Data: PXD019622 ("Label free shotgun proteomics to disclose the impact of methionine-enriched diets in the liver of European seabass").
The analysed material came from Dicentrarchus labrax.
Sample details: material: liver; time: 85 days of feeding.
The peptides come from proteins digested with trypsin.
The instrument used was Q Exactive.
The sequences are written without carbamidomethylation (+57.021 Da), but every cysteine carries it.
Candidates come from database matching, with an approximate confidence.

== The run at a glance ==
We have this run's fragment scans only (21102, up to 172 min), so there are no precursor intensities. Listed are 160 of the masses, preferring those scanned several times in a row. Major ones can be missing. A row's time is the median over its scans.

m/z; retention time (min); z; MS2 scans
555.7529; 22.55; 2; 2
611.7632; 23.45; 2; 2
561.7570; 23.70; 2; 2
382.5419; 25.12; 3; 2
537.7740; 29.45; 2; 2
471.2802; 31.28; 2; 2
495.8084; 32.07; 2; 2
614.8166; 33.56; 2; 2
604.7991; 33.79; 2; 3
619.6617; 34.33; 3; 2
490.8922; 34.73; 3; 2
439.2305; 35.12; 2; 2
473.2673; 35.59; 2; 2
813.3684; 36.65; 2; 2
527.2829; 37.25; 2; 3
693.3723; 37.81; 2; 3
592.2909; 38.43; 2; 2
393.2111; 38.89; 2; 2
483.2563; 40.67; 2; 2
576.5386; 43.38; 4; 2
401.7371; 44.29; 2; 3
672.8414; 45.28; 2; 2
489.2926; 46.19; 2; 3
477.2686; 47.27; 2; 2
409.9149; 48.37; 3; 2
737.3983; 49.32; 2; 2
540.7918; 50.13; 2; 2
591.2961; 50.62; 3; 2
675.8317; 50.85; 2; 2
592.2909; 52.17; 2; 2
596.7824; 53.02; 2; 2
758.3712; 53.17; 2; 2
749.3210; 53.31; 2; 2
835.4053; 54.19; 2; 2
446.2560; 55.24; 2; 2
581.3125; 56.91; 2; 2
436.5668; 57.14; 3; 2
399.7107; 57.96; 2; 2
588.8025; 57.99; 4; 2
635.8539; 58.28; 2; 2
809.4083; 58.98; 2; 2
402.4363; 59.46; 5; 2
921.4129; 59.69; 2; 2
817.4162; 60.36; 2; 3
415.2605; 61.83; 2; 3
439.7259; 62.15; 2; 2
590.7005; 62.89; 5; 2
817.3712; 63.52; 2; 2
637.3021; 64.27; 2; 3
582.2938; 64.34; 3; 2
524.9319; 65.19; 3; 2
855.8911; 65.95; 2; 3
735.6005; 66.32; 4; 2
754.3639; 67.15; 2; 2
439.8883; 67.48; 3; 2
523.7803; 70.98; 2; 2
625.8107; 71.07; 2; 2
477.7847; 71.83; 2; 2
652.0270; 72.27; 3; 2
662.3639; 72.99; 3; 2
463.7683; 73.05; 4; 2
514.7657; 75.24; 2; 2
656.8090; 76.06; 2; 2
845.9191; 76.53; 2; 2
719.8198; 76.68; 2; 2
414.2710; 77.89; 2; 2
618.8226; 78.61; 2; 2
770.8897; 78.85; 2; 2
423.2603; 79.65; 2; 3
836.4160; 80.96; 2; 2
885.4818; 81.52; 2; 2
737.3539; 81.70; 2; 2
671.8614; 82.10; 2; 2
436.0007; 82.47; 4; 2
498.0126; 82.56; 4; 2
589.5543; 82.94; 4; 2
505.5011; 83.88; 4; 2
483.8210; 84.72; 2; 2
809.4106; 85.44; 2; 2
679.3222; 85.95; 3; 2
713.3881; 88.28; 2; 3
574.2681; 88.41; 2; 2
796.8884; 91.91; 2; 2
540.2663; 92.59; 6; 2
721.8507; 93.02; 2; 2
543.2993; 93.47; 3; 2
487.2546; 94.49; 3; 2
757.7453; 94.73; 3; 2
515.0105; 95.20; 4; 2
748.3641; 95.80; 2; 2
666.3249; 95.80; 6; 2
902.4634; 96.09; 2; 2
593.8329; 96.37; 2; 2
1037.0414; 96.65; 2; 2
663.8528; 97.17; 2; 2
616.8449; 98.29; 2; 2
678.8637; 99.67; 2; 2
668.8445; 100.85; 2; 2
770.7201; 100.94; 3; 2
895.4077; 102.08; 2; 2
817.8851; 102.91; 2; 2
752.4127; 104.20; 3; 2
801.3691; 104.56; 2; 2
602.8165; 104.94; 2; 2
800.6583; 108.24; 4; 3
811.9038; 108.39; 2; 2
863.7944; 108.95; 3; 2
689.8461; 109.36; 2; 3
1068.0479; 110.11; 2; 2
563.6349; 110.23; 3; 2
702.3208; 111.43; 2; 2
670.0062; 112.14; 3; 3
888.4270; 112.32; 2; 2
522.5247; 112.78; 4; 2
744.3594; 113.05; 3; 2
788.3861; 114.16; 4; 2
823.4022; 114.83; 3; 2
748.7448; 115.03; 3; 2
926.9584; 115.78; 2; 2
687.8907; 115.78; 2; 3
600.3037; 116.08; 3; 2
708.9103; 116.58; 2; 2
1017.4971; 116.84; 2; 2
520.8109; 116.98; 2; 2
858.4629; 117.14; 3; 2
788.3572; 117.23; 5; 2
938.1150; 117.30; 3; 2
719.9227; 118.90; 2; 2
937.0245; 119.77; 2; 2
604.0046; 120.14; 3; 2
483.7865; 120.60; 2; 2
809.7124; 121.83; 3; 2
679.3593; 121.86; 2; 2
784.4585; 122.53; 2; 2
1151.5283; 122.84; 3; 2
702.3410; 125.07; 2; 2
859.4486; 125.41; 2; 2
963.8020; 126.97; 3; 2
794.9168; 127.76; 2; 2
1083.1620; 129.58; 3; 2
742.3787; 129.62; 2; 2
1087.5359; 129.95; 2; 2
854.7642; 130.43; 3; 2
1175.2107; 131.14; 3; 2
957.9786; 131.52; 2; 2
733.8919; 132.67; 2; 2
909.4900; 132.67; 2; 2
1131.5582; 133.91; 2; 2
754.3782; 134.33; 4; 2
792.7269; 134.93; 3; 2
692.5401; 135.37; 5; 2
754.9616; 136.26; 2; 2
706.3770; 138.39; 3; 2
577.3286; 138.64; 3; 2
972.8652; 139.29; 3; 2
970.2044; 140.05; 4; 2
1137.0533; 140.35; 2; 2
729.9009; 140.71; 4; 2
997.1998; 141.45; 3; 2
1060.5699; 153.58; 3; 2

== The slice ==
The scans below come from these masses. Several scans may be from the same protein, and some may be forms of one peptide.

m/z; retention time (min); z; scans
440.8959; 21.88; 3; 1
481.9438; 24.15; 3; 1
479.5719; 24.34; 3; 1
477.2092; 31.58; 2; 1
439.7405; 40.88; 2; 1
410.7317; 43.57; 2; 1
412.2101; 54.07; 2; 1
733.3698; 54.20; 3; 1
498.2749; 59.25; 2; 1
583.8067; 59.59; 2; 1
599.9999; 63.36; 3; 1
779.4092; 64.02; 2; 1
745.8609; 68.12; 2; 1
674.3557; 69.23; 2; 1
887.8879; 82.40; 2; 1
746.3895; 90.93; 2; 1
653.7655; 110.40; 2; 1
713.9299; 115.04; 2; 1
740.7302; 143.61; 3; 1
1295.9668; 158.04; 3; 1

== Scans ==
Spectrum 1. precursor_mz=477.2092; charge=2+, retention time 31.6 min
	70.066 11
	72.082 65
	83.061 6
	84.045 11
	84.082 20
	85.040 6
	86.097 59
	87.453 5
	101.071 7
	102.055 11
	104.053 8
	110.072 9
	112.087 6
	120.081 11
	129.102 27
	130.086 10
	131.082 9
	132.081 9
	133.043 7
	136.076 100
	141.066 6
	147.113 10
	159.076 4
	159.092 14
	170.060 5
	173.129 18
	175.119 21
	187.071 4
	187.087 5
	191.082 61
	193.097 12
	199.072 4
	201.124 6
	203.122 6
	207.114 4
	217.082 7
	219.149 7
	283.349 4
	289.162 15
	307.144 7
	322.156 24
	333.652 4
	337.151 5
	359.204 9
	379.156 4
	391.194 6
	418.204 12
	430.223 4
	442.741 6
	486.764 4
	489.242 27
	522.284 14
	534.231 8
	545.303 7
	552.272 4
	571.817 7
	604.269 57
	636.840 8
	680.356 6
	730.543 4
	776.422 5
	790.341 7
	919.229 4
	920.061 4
Leading candidate: YWDAENR [confident]
Source protein: Aspartate aminotransferase (got1, A0A8C4F7F1)
Fragment annotation: {"y1": 175.119, "y2": 289.162, "y3": 418.204, "y4": 489.242, "y5": 604.269, "y6": 790.341, "a2": 322.156, "immonium E-H2O": 84.045, "immonium E": 102.055, "immonium R-NH3": 112.087, "immonium Y": 136.076, "immonium W": 159.092}

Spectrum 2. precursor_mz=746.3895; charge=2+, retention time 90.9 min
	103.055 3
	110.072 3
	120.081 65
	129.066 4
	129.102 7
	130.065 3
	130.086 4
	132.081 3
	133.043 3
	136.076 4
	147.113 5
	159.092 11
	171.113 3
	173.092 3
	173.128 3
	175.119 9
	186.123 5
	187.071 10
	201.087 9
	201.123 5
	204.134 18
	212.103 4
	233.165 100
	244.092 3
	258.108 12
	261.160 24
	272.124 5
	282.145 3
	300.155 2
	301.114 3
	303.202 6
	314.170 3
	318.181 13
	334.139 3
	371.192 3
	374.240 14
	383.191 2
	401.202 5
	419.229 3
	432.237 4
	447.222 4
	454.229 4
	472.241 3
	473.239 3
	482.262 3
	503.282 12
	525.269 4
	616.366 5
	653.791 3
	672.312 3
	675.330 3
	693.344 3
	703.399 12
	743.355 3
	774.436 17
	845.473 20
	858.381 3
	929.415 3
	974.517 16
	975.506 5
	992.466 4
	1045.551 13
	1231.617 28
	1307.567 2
Leading candidate: FIGEAEAASIEAVGK [confident]
Source protein: Flotillin (LOC127363465, A0A8P4KI06)
Fragment annotation: {"y1": 147.113, "y2": 204.134, "y3": 303.202, "y4": 374.240, "y5": 503.282, "y6": 616.366, "y7": 703.399, "y8": 774.436, "y9": 845.473, "y10": 974.517, "y11": 1045.551, "y13": 1231.617, "b2": 261.160, "b3": 318.181, "b4": 447.222, "y1-H2O": 129.102, "y1-NH3": 130.086, "y2-H2O": 186.123, "a2": 233.165, "a4": 419.229, "internal IG": 171.113, "internal EA-CO": 173.092, "internal SI-CO": 173.128, "internal GE": 187.071, "internal EA": 201.087, "internal SI": 201.123, "internal GEA": 258.108, "internal AEA": 272.124, "internal IGE-H2O": 282.145, "internal IGE": 300.155, "internal IEA": 314.170, "internal IGEA": 371.192, "internal ASIE": 401.202, "immonium F": 120.081}

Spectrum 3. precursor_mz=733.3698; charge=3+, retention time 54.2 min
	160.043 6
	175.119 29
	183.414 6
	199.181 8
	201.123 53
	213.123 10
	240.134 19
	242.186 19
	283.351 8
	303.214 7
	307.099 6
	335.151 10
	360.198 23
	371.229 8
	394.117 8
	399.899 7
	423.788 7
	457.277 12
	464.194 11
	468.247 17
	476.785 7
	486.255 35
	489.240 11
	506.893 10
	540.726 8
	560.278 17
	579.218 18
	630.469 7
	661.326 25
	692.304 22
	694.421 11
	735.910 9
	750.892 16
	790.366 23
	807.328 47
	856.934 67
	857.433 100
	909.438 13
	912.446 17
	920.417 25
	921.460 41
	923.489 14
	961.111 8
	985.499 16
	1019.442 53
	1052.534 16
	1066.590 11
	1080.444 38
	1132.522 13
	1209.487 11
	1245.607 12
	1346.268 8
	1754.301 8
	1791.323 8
Leading candidate: DLKEPDRVLIGGDETAEGQR [confident]
Source protein: UDP-glucose 6-dehydrogenase (ugdh, A0A8C4ITG8)
Fragment annotation: {"y1": 175.119, "y3": 360.198, "y4": 489.240, "y5": 560.278, "y6": 661.326, "y7": 790.366, "y10": 1019.442, "y11": 1132.522, "y12": 1245.607, "y14^2": 750.892, "y16^2": 856.934, "y17^2": 921.460, "y18^2": 985.499, "b4": 486.255, "b9": 1066.590, "y17-H2O^2": 912.446, "b4-H2O": 468.247, "a2": 201.123, "internal LK": 242.186, "internal LKE": 371.229, "internal PDRVLI": 694.421, "y16^2+i": 857.433}

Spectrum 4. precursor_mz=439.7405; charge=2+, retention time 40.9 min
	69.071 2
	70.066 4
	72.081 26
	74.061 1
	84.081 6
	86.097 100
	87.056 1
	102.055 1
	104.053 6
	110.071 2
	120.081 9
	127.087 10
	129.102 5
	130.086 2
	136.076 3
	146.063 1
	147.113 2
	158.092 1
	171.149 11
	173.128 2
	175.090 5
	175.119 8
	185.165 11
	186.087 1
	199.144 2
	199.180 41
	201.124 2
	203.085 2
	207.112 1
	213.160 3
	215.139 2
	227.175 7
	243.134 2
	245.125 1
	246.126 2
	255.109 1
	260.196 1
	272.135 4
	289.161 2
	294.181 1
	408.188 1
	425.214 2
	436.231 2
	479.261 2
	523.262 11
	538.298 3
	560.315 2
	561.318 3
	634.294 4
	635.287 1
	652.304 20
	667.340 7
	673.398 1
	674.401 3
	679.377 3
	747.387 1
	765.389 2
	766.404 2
Leading candidate: LIESFNR [confident]
Source protein: alcohol dehydrogenase (NADP(+)) (akr1a1a, A0A8P4KB92)
Fragment annotation: {"y1": 175.119, "y2": 289.161, "y3": 436.231, "y4": 523.262, "y5": 652.304, "y6": 765.389, "b2": 227.175, "y1-NH3": 158.092, "y2-NH3": 272.135, "y5-H2O": 634.294, "a2": 199.180, "internal IE-CO": 215.139, "internal IE": 243.134, "immonium L/I": 86.097, "immonium N": 87.056, "immonium E": 102.055, "immonium F": 120.081}
Looks chimeric with: IVEIYSR [z=2] - b2 213.160, y3 425.214, y4 538.298, y5 667.340, y6 766.404

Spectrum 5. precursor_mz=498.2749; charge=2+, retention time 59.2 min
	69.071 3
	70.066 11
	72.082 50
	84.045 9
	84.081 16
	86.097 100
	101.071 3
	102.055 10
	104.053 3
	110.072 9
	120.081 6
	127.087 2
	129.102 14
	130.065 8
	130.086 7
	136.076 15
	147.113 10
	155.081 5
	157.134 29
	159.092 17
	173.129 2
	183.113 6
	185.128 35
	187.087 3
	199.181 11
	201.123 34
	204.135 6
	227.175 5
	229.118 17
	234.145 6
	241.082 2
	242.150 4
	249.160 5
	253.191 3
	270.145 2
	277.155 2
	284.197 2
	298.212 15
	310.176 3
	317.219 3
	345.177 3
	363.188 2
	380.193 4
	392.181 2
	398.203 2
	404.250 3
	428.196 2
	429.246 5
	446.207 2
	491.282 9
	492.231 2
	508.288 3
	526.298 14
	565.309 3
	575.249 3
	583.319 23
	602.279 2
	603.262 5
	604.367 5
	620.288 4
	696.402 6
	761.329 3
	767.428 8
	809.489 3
Leading candidate: VEYLSSLGK [confident]
Source protein: Flotillin (LOC127363465, A0A8P4KI06)
Fragment annotation: {"y1": 147.113, "y2": 204.135, "y3": 317.219, "y4": 404.250, "y5": 491.282, "y6": 604.367, "y7": 767.428, "b2": 229.118, "b3": 392.181, "y1-H2O": 129.102, "y1-NH3": 130.086, "a2": 201.123, "internal YL-CO": 249.160, "internal YL": 277.155, "internal SSLG": 345.177, "immonium V": 72.082, "immonium E-H2O": 84.045, "immonium K-NH3": 84.081, "immonium L/I": 86.097, "immonium E": 102.055, "immonium Y": 136.076}
Looks chimeric with: AILLGPPGAGK [z=2] - b2 185.128, b3 298.212, y5 429.246, y6 526.298, y7 583.319, y8 696.402, y9 809.489

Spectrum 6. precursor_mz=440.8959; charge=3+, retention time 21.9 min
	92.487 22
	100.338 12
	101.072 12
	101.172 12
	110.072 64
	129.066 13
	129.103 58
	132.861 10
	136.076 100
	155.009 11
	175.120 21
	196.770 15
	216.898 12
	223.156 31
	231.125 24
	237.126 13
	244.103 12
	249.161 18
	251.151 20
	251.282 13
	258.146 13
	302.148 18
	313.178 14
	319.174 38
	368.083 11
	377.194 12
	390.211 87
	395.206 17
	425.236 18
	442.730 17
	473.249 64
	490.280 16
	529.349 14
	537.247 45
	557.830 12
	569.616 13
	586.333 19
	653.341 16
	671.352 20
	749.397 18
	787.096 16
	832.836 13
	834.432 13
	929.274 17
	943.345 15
Leading candidate: EKHIYLM(+15.99)ASGR [confident]
Source protein: Aspartate aminotransferase (got1, A0A8C4F7F1)
Fragment annotation: {"y1": 175.120, "y3": 319.174, "y4": 390.211, "y5": 537.247, "b2": 258.146, "b3": 395.206, "b5": 671.352, "y3-NH3": 302.148, "y5-CH4SO": 473.249, "y6-CH4SO": 586.333, "y7-CH4SO": 749.397, "b3-H2O": 377.194, "b4-H2O": 490.280, "b5-H2O": 653.341, "internal HI-CO": 223.156, "internal HI": 251.151, "immonium H": 110.072, "immonium Y": 136.076}

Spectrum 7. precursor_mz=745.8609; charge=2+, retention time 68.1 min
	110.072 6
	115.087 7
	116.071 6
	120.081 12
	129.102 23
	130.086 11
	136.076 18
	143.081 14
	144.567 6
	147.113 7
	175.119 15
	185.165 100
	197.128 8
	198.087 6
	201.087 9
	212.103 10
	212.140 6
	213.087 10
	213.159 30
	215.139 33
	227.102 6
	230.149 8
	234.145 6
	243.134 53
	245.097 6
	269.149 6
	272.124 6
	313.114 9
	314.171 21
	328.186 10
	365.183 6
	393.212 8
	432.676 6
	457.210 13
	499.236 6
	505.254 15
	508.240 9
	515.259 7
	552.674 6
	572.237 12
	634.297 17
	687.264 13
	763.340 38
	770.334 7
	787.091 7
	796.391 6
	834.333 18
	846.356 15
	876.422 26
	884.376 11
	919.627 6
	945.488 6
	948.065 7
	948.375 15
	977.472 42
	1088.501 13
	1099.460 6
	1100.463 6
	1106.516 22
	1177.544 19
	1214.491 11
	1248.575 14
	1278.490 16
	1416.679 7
Leading candidate: LEAAETLEECAVR [confident]
Source protein: Kinesin light chain (A0A8C4IIS2)
Fragment annotation: {"y1": 175.119, "y4": 505.254, "y5": 634.297, "y6": 763.340, "y7": 876.422, "y8": 977.472, "y9": 1106.516, "y10": 1177.544, "b2": 243.134, "b3": 314.171, "y9-H2O": 1088.501, "a2": 215.139, "internal EAA": 272.124}
Looks chimeric with: LVDSQNFDDYM(+15.99)K [z=2] - y1 147.113, b2 213.159, b3 328.186, y3 457.210, y4 572.237, y5 687.264, y6 834.333, y7 948.375, y10 1278.490

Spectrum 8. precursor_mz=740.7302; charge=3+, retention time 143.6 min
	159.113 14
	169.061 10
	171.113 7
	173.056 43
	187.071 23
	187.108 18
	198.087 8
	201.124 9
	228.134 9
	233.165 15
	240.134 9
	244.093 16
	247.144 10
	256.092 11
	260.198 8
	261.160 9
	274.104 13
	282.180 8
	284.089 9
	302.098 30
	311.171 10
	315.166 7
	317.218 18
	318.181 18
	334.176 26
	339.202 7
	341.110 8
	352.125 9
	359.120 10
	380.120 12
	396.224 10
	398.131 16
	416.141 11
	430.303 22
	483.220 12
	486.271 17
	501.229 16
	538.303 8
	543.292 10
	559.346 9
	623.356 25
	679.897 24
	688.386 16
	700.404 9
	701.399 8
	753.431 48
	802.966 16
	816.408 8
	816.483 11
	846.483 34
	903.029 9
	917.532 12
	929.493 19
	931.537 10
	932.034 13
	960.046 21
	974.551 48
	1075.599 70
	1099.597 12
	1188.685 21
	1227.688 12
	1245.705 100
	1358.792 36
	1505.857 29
Leading candidate: N(+0.98)GEGGLSVFLGLTGTKEELGLK [confident]
Source protein: All-trans-retinol 13,14-reductase (retsat.2, A0A8C4HDT6)
Fragment annotation: {"y2": 260.198, "y3": 317.218, "y3^2": 159.113, "y4": 430.303, "y5": 559.346, "y6": 688.386, "y7": 816.483, "y8": 917.532, "y9": 974.551, "y10": 1075.599, "y10^2": 538.303, "y11": 1188.685, "y12": 1245.705, "y12^2": 623.356, "y13": 1358.792, "y13^2": 679.897, "y14": 1505.857, "y14^2": 753.431, "y15^2": 802.966, "y16^2": 846.483, "y17^2": 903.029, "y18^2": 931.537, "y19^2": 960.046, "b2": 173.056, "b3": 302.098, "b4": 359.120, "b5": 416.141, "y12-H2O": 1227.688, "b3-H2O": 284.089, "b4-H2O": 341.110, "b5-H2O": 398.131, "a3": 274.104, "internal GE-H2O": 169.061, "internal GL": 171.113, "internal GE": 187.071, "internal SV": 187.108, "internal LS": 201.124, "internal GGL": 228.134, "internal FL-CO": 233.165, "internal GEG": 244.093, "internal VF": 247.144, "internal FL": 261.160, "internal GGLS": 315.166, "internal FLG": 318.181, "internal SVF": 334.176, "y18^2+i": 932.034}

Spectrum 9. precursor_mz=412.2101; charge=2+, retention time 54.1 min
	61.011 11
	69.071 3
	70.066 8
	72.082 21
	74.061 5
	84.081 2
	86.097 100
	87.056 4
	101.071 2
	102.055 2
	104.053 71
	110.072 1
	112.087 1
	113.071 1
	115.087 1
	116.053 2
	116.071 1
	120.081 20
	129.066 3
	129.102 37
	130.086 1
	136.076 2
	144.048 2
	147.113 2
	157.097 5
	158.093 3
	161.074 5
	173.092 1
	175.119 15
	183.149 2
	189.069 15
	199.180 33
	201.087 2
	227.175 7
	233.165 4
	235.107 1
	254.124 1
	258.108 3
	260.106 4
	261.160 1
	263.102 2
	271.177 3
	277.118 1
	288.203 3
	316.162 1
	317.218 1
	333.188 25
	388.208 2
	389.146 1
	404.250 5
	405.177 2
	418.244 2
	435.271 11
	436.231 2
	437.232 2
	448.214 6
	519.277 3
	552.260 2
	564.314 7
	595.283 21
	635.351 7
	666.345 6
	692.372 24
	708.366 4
Leading candidate: MGAEFLR [confident]
Source protein: Aspartate aminotransferase (got1, A0A8C4F7F1)
Fragment annotation: {"y1": 175.119, "y2": 288.203, "y3": 435.271, "y4": 564.314, "y5": 635.351, "y6": 692.372, "b2": 189.069, "b3": 260.106, "b4": 389.146, "y1-NH3": 158.093, "y2-NH3": 271.177, "y3-NH3": 418.244, "a2": 161.074, "internal GA-CO": 101.071, "internal GA": 129.066, "internal AE-CO": 173.092, "internal AE": 201.087, "internal FL-CO": 233.165, "internal GAE": 258.108, "internal FL": 261.160, "internal EF": 277.118, "internal GAEF": 405.177, "immonium L/I": 86.097, "immonium E": 102.055, "immonium M": 104.053, "immonium R-NH3": 112.087, "immonium F": 120.081}

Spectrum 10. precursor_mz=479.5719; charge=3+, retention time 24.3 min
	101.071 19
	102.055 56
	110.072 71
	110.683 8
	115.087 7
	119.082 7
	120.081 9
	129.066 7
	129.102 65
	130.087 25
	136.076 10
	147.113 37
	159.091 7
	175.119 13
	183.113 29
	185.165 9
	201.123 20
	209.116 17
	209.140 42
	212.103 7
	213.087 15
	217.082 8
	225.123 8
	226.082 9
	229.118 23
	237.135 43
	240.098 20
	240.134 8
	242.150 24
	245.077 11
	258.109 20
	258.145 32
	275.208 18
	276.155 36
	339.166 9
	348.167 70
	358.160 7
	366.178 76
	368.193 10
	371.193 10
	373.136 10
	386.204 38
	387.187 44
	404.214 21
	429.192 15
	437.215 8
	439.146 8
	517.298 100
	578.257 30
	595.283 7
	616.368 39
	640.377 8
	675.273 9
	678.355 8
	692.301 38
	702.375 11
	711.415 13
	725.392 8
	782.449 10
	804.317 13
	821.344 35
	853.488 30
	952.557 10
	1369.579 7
Leading candidate: HVEPDNEVIQEK [confident]
Source protein: Hydroxyacylglutathione hydrolase, mitochondrial (LOC127356171, A0A8C4EV95)
Fragment annotation: {"y1": 147.113, "y2": 276.155, "y3": 404.214, "y4": 517.298, "y5": 616.368, "b2": 237.135, "b3": 366.178, "b5": 578.257, "b6": 692.301, "b7": 821.344, "y1-H2O": 129.102, "y1-NH3": 130.087, "y2-H2O": 258.145, "y3-H2O": 386.204, "y3-NH3": 387.187, "b3-H2O": 348.167, "b6-NH3": 675.273, "b7-NH3": 804.317, "a2": 209.140, "internal VE-CO": 201.123, "internal PD": 213.087, "internal VE": 229.118, "internal QE-H2O": 240.098, "internal IQ": 242.150, "internal QE": 258.109, "internal IQE": 371.193, "immonium Q": 101.071, "immonium E": 102.055, "immonium H": 110.072}

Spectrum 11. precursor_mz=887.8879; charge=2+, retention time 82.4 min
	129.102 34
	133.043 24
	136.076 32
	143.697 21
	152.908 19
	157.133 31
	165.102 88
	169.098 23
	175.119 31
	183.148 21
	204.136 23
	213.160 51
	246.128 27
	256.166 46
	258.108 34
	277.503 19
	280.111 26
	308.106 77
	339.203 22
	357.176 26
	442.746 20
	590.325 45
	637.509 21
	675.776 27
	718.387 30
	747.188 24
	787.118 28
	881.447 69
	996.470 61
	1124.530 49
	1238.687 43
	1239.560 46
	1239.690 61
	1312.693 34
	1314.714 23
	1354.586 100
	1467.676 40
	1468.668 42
Leading candidate: FCIDDQDYQNSLTR [confident]
Source protein: 1-phosphatidylinositol-5-phosphate 4-kinase (A0A8C4F075)
Fragment annotation: {"y1": 175.119, "y5": 590.325, "y6": 718.387, "y7": 881.447, "y8": 996.470, "y9": 1124.530, "y10": 1239.560, "y11": 1354.586, "y12": 1467.676, "b2": 308.106, "a2": 280.111, "immonium C(cam)": 133.043, "immonium Y": 136.076, "y12+i": 1468.668}

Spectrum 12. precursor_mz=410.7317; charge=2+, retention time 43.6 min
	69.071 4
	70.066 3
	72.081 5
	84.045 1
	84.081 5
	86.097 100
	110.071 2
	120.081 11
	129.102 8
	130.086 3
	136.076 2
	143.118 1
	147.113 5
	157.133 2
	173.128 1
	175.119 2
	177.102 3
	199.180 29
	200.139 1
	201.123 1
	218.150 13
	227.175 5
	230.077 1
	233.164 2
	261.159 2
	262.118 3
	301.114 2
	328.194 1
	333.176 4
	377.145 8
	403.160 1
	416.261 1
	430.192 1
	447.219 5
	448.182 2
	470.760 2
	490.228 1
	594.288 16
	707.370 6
Leading candidate: ILFNDAK [confident]
Source protein: All-trans-retinol 13,14-reductase (retsat.2, A0A8C4HDT6)
Fragment annotation: {"y1": 147.113, "y2": 218.150, "y3": 333.176, "y4": 447.219, "y5": 594.288, "y6": 707.370, "b2": 227.175, "y1-H2O": 129.102, "y1-NH3": 130.086, "y2-H2O": 200.139, "y2-NH3": 201.123, "y4-NH3": 430.192, "a2": 199.180, "internal ND": 230.077, "internal LF-CO": 233.164, "internal LF": 261.159, "internal FN": 262.118, "internal NDA": 301.114, "internal FND": 377.145, "internal FNDA": 448.182, "internal LFND": 490.228, "immonium K-NH3": 84.081, "immonium L/I": 86.097, "immonium F": 120.081}

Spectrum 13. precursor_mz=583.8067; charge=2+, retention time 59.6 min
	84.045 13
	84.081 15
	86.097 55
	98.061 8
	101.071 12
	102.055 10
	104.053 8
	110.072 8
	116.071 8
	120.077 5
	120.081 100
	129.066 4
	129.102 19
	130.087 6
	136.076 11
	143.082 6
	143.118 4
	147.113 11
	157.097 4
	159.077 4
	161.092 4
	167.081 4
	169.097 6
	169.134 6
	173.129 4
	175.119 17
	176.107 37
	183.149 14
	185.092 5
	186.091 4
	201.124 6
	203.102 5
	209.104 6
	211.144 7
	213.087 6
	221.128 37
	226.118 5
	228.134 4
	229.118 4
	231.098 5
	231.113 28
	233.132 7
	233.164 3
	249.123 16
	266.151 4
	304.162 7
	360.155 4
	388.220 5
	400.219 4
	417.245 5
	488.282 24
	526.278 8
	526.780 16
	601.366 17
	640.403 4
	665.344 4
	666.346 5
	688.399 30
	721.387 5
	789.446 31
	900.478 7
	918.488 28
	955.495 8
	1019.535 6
Leading candidate: FTETSIALER [confident]
Source protein: Phosphatase and actin regulator 4 (phactr4a, A0A8C4FH87)
Fragment annotation: {"y1": 175.119, "y2": 304.162, "y3": 417.245, "y4": 488.282, "y5": 601.366, "y6": 688.399, "y7": 789.446, "y8": 918.488, "y9": 1019.535, "b2": 249.123, "y3-NH3": 400.219, "y8-H2O": 900.478, "b2-H2O": 231.113, "b3-H2O": 360.155, "a2": 221.128, "internal SI-CO": 173.129, "internal SI": 201.124, "internal TE-CO": 203.102, "internal TE-H2O": 213.087, "internal TE": 231.098, "immonium E-H2O": 84.045, "immonium L/I": 86.097, "immonium E": 102.055, "immonium F": 120.081}

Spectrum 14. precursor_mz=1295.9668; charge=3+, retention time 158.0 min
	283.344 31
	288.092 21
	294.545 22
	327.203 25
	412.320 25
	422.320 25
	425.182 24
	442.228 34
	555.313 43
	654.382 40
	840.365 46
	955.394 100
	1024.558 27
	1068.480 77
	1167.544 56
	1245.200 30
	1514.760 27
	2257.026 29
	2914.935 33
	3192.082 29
Leading candidate: DVLNLVYLCEALNLPEVASYWQQVIDMNEYQR [tentative]
Source protein: UDP-glucose 6-dehydrogenase (ugdh, A0A8C4ITG8), if the peptide is right
Fragment annotation: {"y6": 840.365, "y7": 955.394, "y8": 1068.480, "y9": 1167.544, "b4": 442.228, "b5": 555.313, "b6": 654.382, "internal VLN": 327.203}

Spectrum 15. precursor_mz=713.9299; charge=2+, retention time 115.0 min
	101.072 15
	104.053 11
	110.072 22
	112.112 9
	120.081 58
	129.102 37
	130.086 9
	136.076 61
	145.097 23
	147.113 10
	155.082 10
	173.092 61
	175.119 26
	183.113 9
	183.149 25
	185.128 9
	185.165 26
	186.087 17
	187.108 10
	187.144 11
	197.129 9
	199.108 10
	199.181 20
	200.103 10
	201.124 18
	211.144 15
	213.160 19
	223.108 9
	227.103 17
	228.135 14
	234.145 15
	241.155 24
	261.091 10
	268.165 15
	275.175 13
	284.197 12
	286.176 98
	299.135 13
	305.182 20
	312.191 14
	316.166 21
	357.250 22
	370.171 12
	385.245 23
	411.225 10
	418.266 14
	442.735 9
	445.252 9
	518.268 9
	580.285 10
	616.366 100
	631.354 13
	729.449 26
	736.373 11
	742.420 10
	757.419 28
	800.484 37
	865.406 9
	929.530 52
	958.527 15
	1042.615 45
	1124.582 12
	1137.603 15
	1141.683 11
Leading candidate: TALVLEALPTIASK [confident]
Source protein: a variant or close relative of Flotillin (LOC127363465, A0A8P4KI06)
Fragment annotation: {"y1": 147.113, "y2": 234.145, "y3": 305.182, "y4": 418.266, "y6": 616.366, "y7": 729.449, "y8": 800.484, "y9": 929.530, "y10": 1042.615, "y11": 1141.683, "b2": 173.092, "b3": 286.176, "b4": 385.245, "y1-H2O": 129.102, "y1-NH3": 130.086, "b2-H2O": 155.082, "b3-H2O": 268.165, "a2": 145.097, "a4": 357.250, "internal LP-CO": 183.149, "internal AL": 185.128, "internal LV-CO": 185.165, "internal PT": 199.108, "internal LP": 211.144, "internal LV": 213.160, "internal ALV": 284.197, "internal LPT": 312.191, "internal EALP": 411.225}

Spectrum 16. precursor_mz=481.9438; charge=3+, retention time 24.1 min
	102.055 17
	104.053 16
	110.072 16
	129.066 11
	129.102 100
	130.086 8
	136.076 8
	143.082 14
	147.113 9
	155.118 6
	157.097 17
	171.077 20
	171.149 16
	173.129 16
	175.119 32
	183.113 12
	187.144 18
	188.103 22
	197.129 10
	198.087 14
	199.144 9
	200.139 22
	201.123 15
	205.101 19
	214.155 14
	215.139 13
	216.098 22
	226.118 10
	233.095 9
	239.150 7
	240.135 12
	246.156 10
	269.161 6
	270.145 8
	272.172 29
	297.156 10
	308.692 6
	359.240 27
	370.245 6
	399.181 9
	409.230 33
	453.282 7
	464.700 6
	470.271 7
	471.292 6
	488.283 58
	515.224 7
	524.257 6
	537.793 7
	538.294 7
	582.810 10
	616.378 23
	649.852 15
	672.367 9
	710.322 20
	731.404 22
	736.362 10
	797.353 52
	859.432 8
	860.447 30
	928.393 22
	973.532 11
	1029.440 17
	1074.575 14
Leading candidate: KQITIEDKEIAR [confident]
Source protein: Flotillin (LOC127363465, A0A8P4KI06)
Fragment annotation: {"y1": 175.119, "y2": 246.156, "y3": 359.240, "y4": 488.283, "y5": 616.378, "y5^2": 308.692, "y6": 731.404, "y7": 860.447, "y8": 973.532, "y9": 1074.575, "y9^2": 537.793, "b3": 370.245, "b4": 471.292, "y4-H2O": 470.271, "y11-NH3^2": 649.852, "b2-H2O": 239.150, "b2-NH3": 240.135, "b4-H2O": 453.282, "immonium E": 102.055, "y9^2+i": 538.294}
Looks chimeric with: NTVVTMSGEDHPR [z=3] - b2 216.098, y2 272.172, y3 409.230, y4 524.257, y6 710.322, y7 797.353, y8 928.393, y9 1029.440

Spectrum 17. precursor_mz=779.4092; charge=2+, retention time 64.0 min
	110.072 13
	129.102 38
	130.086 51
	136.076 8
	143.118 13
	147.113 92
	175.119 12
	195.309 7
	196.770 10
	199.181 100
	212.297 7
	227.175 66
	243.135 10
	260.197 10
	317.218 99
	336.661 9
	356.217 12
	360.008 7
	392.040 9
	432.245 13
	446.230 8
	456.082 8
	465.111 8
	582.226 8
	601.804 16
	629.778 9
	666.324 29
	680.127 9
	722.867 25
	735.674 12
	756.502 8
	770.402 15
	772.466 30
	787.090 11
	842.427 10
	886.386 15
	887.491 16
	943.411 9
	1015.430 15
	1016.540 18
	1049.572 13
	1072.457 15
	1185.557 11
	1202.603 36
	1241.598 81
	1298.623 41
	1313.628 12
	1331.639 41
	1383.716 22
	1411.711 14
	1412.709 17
Leading candidate: no confident match

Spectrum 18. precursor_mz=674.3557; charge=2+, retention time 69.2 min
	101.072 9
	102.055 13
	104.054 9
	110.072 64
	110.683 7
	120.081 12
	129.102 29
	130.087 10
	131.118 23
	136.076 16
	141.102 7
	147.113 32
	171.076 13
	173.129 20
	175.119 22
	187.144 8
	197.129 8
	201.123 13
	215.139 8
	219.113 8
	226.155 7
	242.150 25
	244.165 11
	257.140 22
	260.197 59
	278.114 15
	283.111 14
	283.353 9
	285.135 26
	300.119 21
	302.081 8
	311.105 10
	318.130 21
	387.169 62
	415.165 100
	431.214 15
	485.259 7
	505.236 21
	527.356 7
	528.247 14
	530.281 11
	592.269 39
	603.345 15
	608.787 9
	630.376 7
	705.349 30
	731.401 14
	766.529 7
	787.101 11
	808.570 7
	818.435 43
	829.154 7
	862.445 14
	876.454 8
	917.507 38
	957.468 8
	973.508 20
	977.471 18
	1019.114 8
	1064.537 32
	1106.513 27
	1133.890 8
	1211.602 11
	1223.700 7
Leading candidate: TSEIVILSGEGSR [fairly confident]
Source protein: a variant or close relative of Flotillin (LOC127363465, A0A8P4KI06)
Fragment annotation: {"y1": 175.119, "y5": 505.236, "y6": 592.269, "y7": 705.349, "y8": 818.435, "y9": 917.507, "b3": 318.130, "b4": 431.214, "b5": 530.281, "b2-H2O": 171.076, "b3-H2O": 300.119, "immonium E": 102.055}

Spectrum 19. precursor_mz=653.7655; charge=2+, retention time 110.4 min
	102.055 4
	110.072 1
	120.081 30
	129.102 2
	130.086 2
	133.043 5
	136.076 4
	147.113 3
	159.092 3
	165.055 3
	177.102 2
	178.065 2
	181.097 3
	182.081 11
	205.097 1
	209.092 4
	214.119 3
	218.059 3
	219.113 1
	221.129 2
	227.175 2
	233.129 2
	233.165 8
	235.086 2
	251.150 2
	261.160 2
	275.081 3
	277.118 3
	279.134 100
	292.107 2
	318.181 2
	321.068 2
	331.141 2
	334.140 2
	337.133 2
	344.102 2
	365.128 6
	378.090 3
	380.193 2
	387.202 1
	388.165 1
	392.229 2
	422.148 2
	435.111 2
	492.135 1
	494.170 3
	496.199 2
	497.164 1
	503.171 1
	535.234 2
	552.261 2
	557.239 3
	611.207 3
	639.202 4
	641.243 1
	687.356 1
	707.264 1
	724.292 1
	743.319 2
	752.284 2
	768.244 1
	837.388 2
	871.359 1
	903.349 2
Leading candidate: no confident match

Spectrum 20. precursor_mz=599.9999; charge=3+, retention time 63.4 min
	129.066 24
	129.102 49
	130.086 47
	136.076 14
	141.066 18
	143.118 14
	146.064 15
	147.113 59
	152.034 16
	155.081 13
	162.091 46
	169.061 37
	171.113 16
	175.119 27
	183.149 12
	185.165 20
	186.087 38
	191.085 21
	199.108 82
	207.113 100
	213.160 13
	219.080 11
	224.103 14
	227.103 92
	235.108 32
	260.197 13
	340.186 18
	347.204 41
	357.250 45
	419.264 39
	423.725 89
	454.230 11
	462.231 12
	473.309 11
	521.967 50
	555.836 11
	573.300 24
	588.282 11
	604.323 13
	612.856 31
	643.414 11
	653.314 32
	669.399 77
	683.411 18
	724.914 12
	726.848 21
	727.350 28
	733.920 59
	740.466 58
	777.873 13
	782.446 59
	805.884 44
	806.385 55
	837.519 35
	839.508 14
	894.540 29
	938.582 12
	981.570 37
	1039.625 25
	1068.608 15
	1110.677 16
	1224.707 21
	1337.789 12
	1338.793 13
Leading candidate: FSPELNATVRPQTPLK [confident]
Source protein: All-trans-retinol 13,14-reductase (retsat.2, A0A8C4HDT6)
Fragment annotation: {"y1": 147.113, "y2": 260.197, "y3": 357.250, "y6": 683.411, "y7": 839.508, "y8": 938.582, "y9": 1039.625, "y10^2": 555.836, "y11": 1224.707, "y11^2": 612.856, "y12": 1337.789, "y12^2": 669.399, "y13^2": 733.920, "y14^2": 782.446, "y14^3": 521.967, "b2": 235.108, "y1-H2O": 129.102, "y1-NH3": 130.086, "y13-H2O^2": 724.914, "a2": 207.113, "internal PEL": 340.186, "internal PELN": 454.230, "y12+i": 1338.793}

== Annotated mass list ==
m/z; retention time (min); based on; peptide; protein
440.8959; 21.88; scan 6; EKHIYLM(+15.99)ASGR; got1
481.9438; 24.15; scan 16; KQITIEDKEIAR; Flotillin (A0A8P4KI06)
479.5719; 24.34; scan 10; HVEPDNEVIQEK; Hydroxyacylglutathione hydrolase, mitochondrial (A0A8C4EV95)
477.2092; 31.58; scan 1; YWDAENR; got1
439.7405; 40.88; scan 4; LIESFNR; akr1a1a
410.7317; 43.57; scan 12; ILFNDAK; retsat.2
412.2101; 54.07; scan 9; MGAEFLR; got1
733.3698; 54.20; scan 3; DLKEPDRVLIGGDETAEGQR; ugdh
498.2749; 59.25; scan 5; VEYLSSLGK; Flotillin (A0A8P4KI06)
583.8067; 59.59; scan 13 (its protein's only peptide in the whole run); FTETSIALER; phactr4a (rests on one peptide)
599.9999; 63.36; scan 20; FSPELNATVRPQTPLK; retsat.2
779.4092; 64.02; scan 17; no label; -
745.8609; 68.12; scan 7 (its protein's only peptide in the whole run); LEAAETLEECAVR; Kinesin light chain (A0A8C4IIS2) (rests on one peptide)
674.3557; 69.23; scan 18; TSEIVILSGEGSR; a variant or close relative of Flotillin (A0A8P4KI06)
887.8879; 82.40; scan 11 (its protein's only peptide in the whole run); FCIDDQDYQNSLTR; 1-phosphatidylinositol-5-phosphate 4-kinase (A0A8C4F075) (rests on one peptide)
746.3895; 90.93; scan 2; FIGEAEAASIEAVGK; Flotillin (A0A8P4KI06)
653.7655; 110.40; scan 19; no label; -
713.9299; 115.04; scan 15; TALVLEALPTIASK; a variant or close relative of Flotillin (A0A8P4KI06)
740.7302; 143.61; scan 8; N(+0.98)GEGGLSVFLGLTGTKEELGLK; retsat.2
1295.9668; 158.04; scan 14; DVLNLVYLCEALNLPEVASYWQQVIDMNEYQR (uncertain); ugdh, if the peptide is right

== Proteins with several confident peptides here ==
- Scans 1, 6 and 9: 3 peptides of Aspartate aminotransferase (got1, A0A8C4F7F1). These scans cover residues 118-124, 164-170 and 380-390 of its 416 residues.
- Scans 2, 5, 15, 16 and 18: 5 peptides of Flotillin (LOC127363465, A0A8P4KI06) or of its close relatives.
- Scans 8, 12 and 20: 3 peptides of All-trans-retinol 13,14-reductase (retsat.2, A0A8C4HDT6). These scans cover residues 283-289, 343-364 and 505-520 of its 574 residues.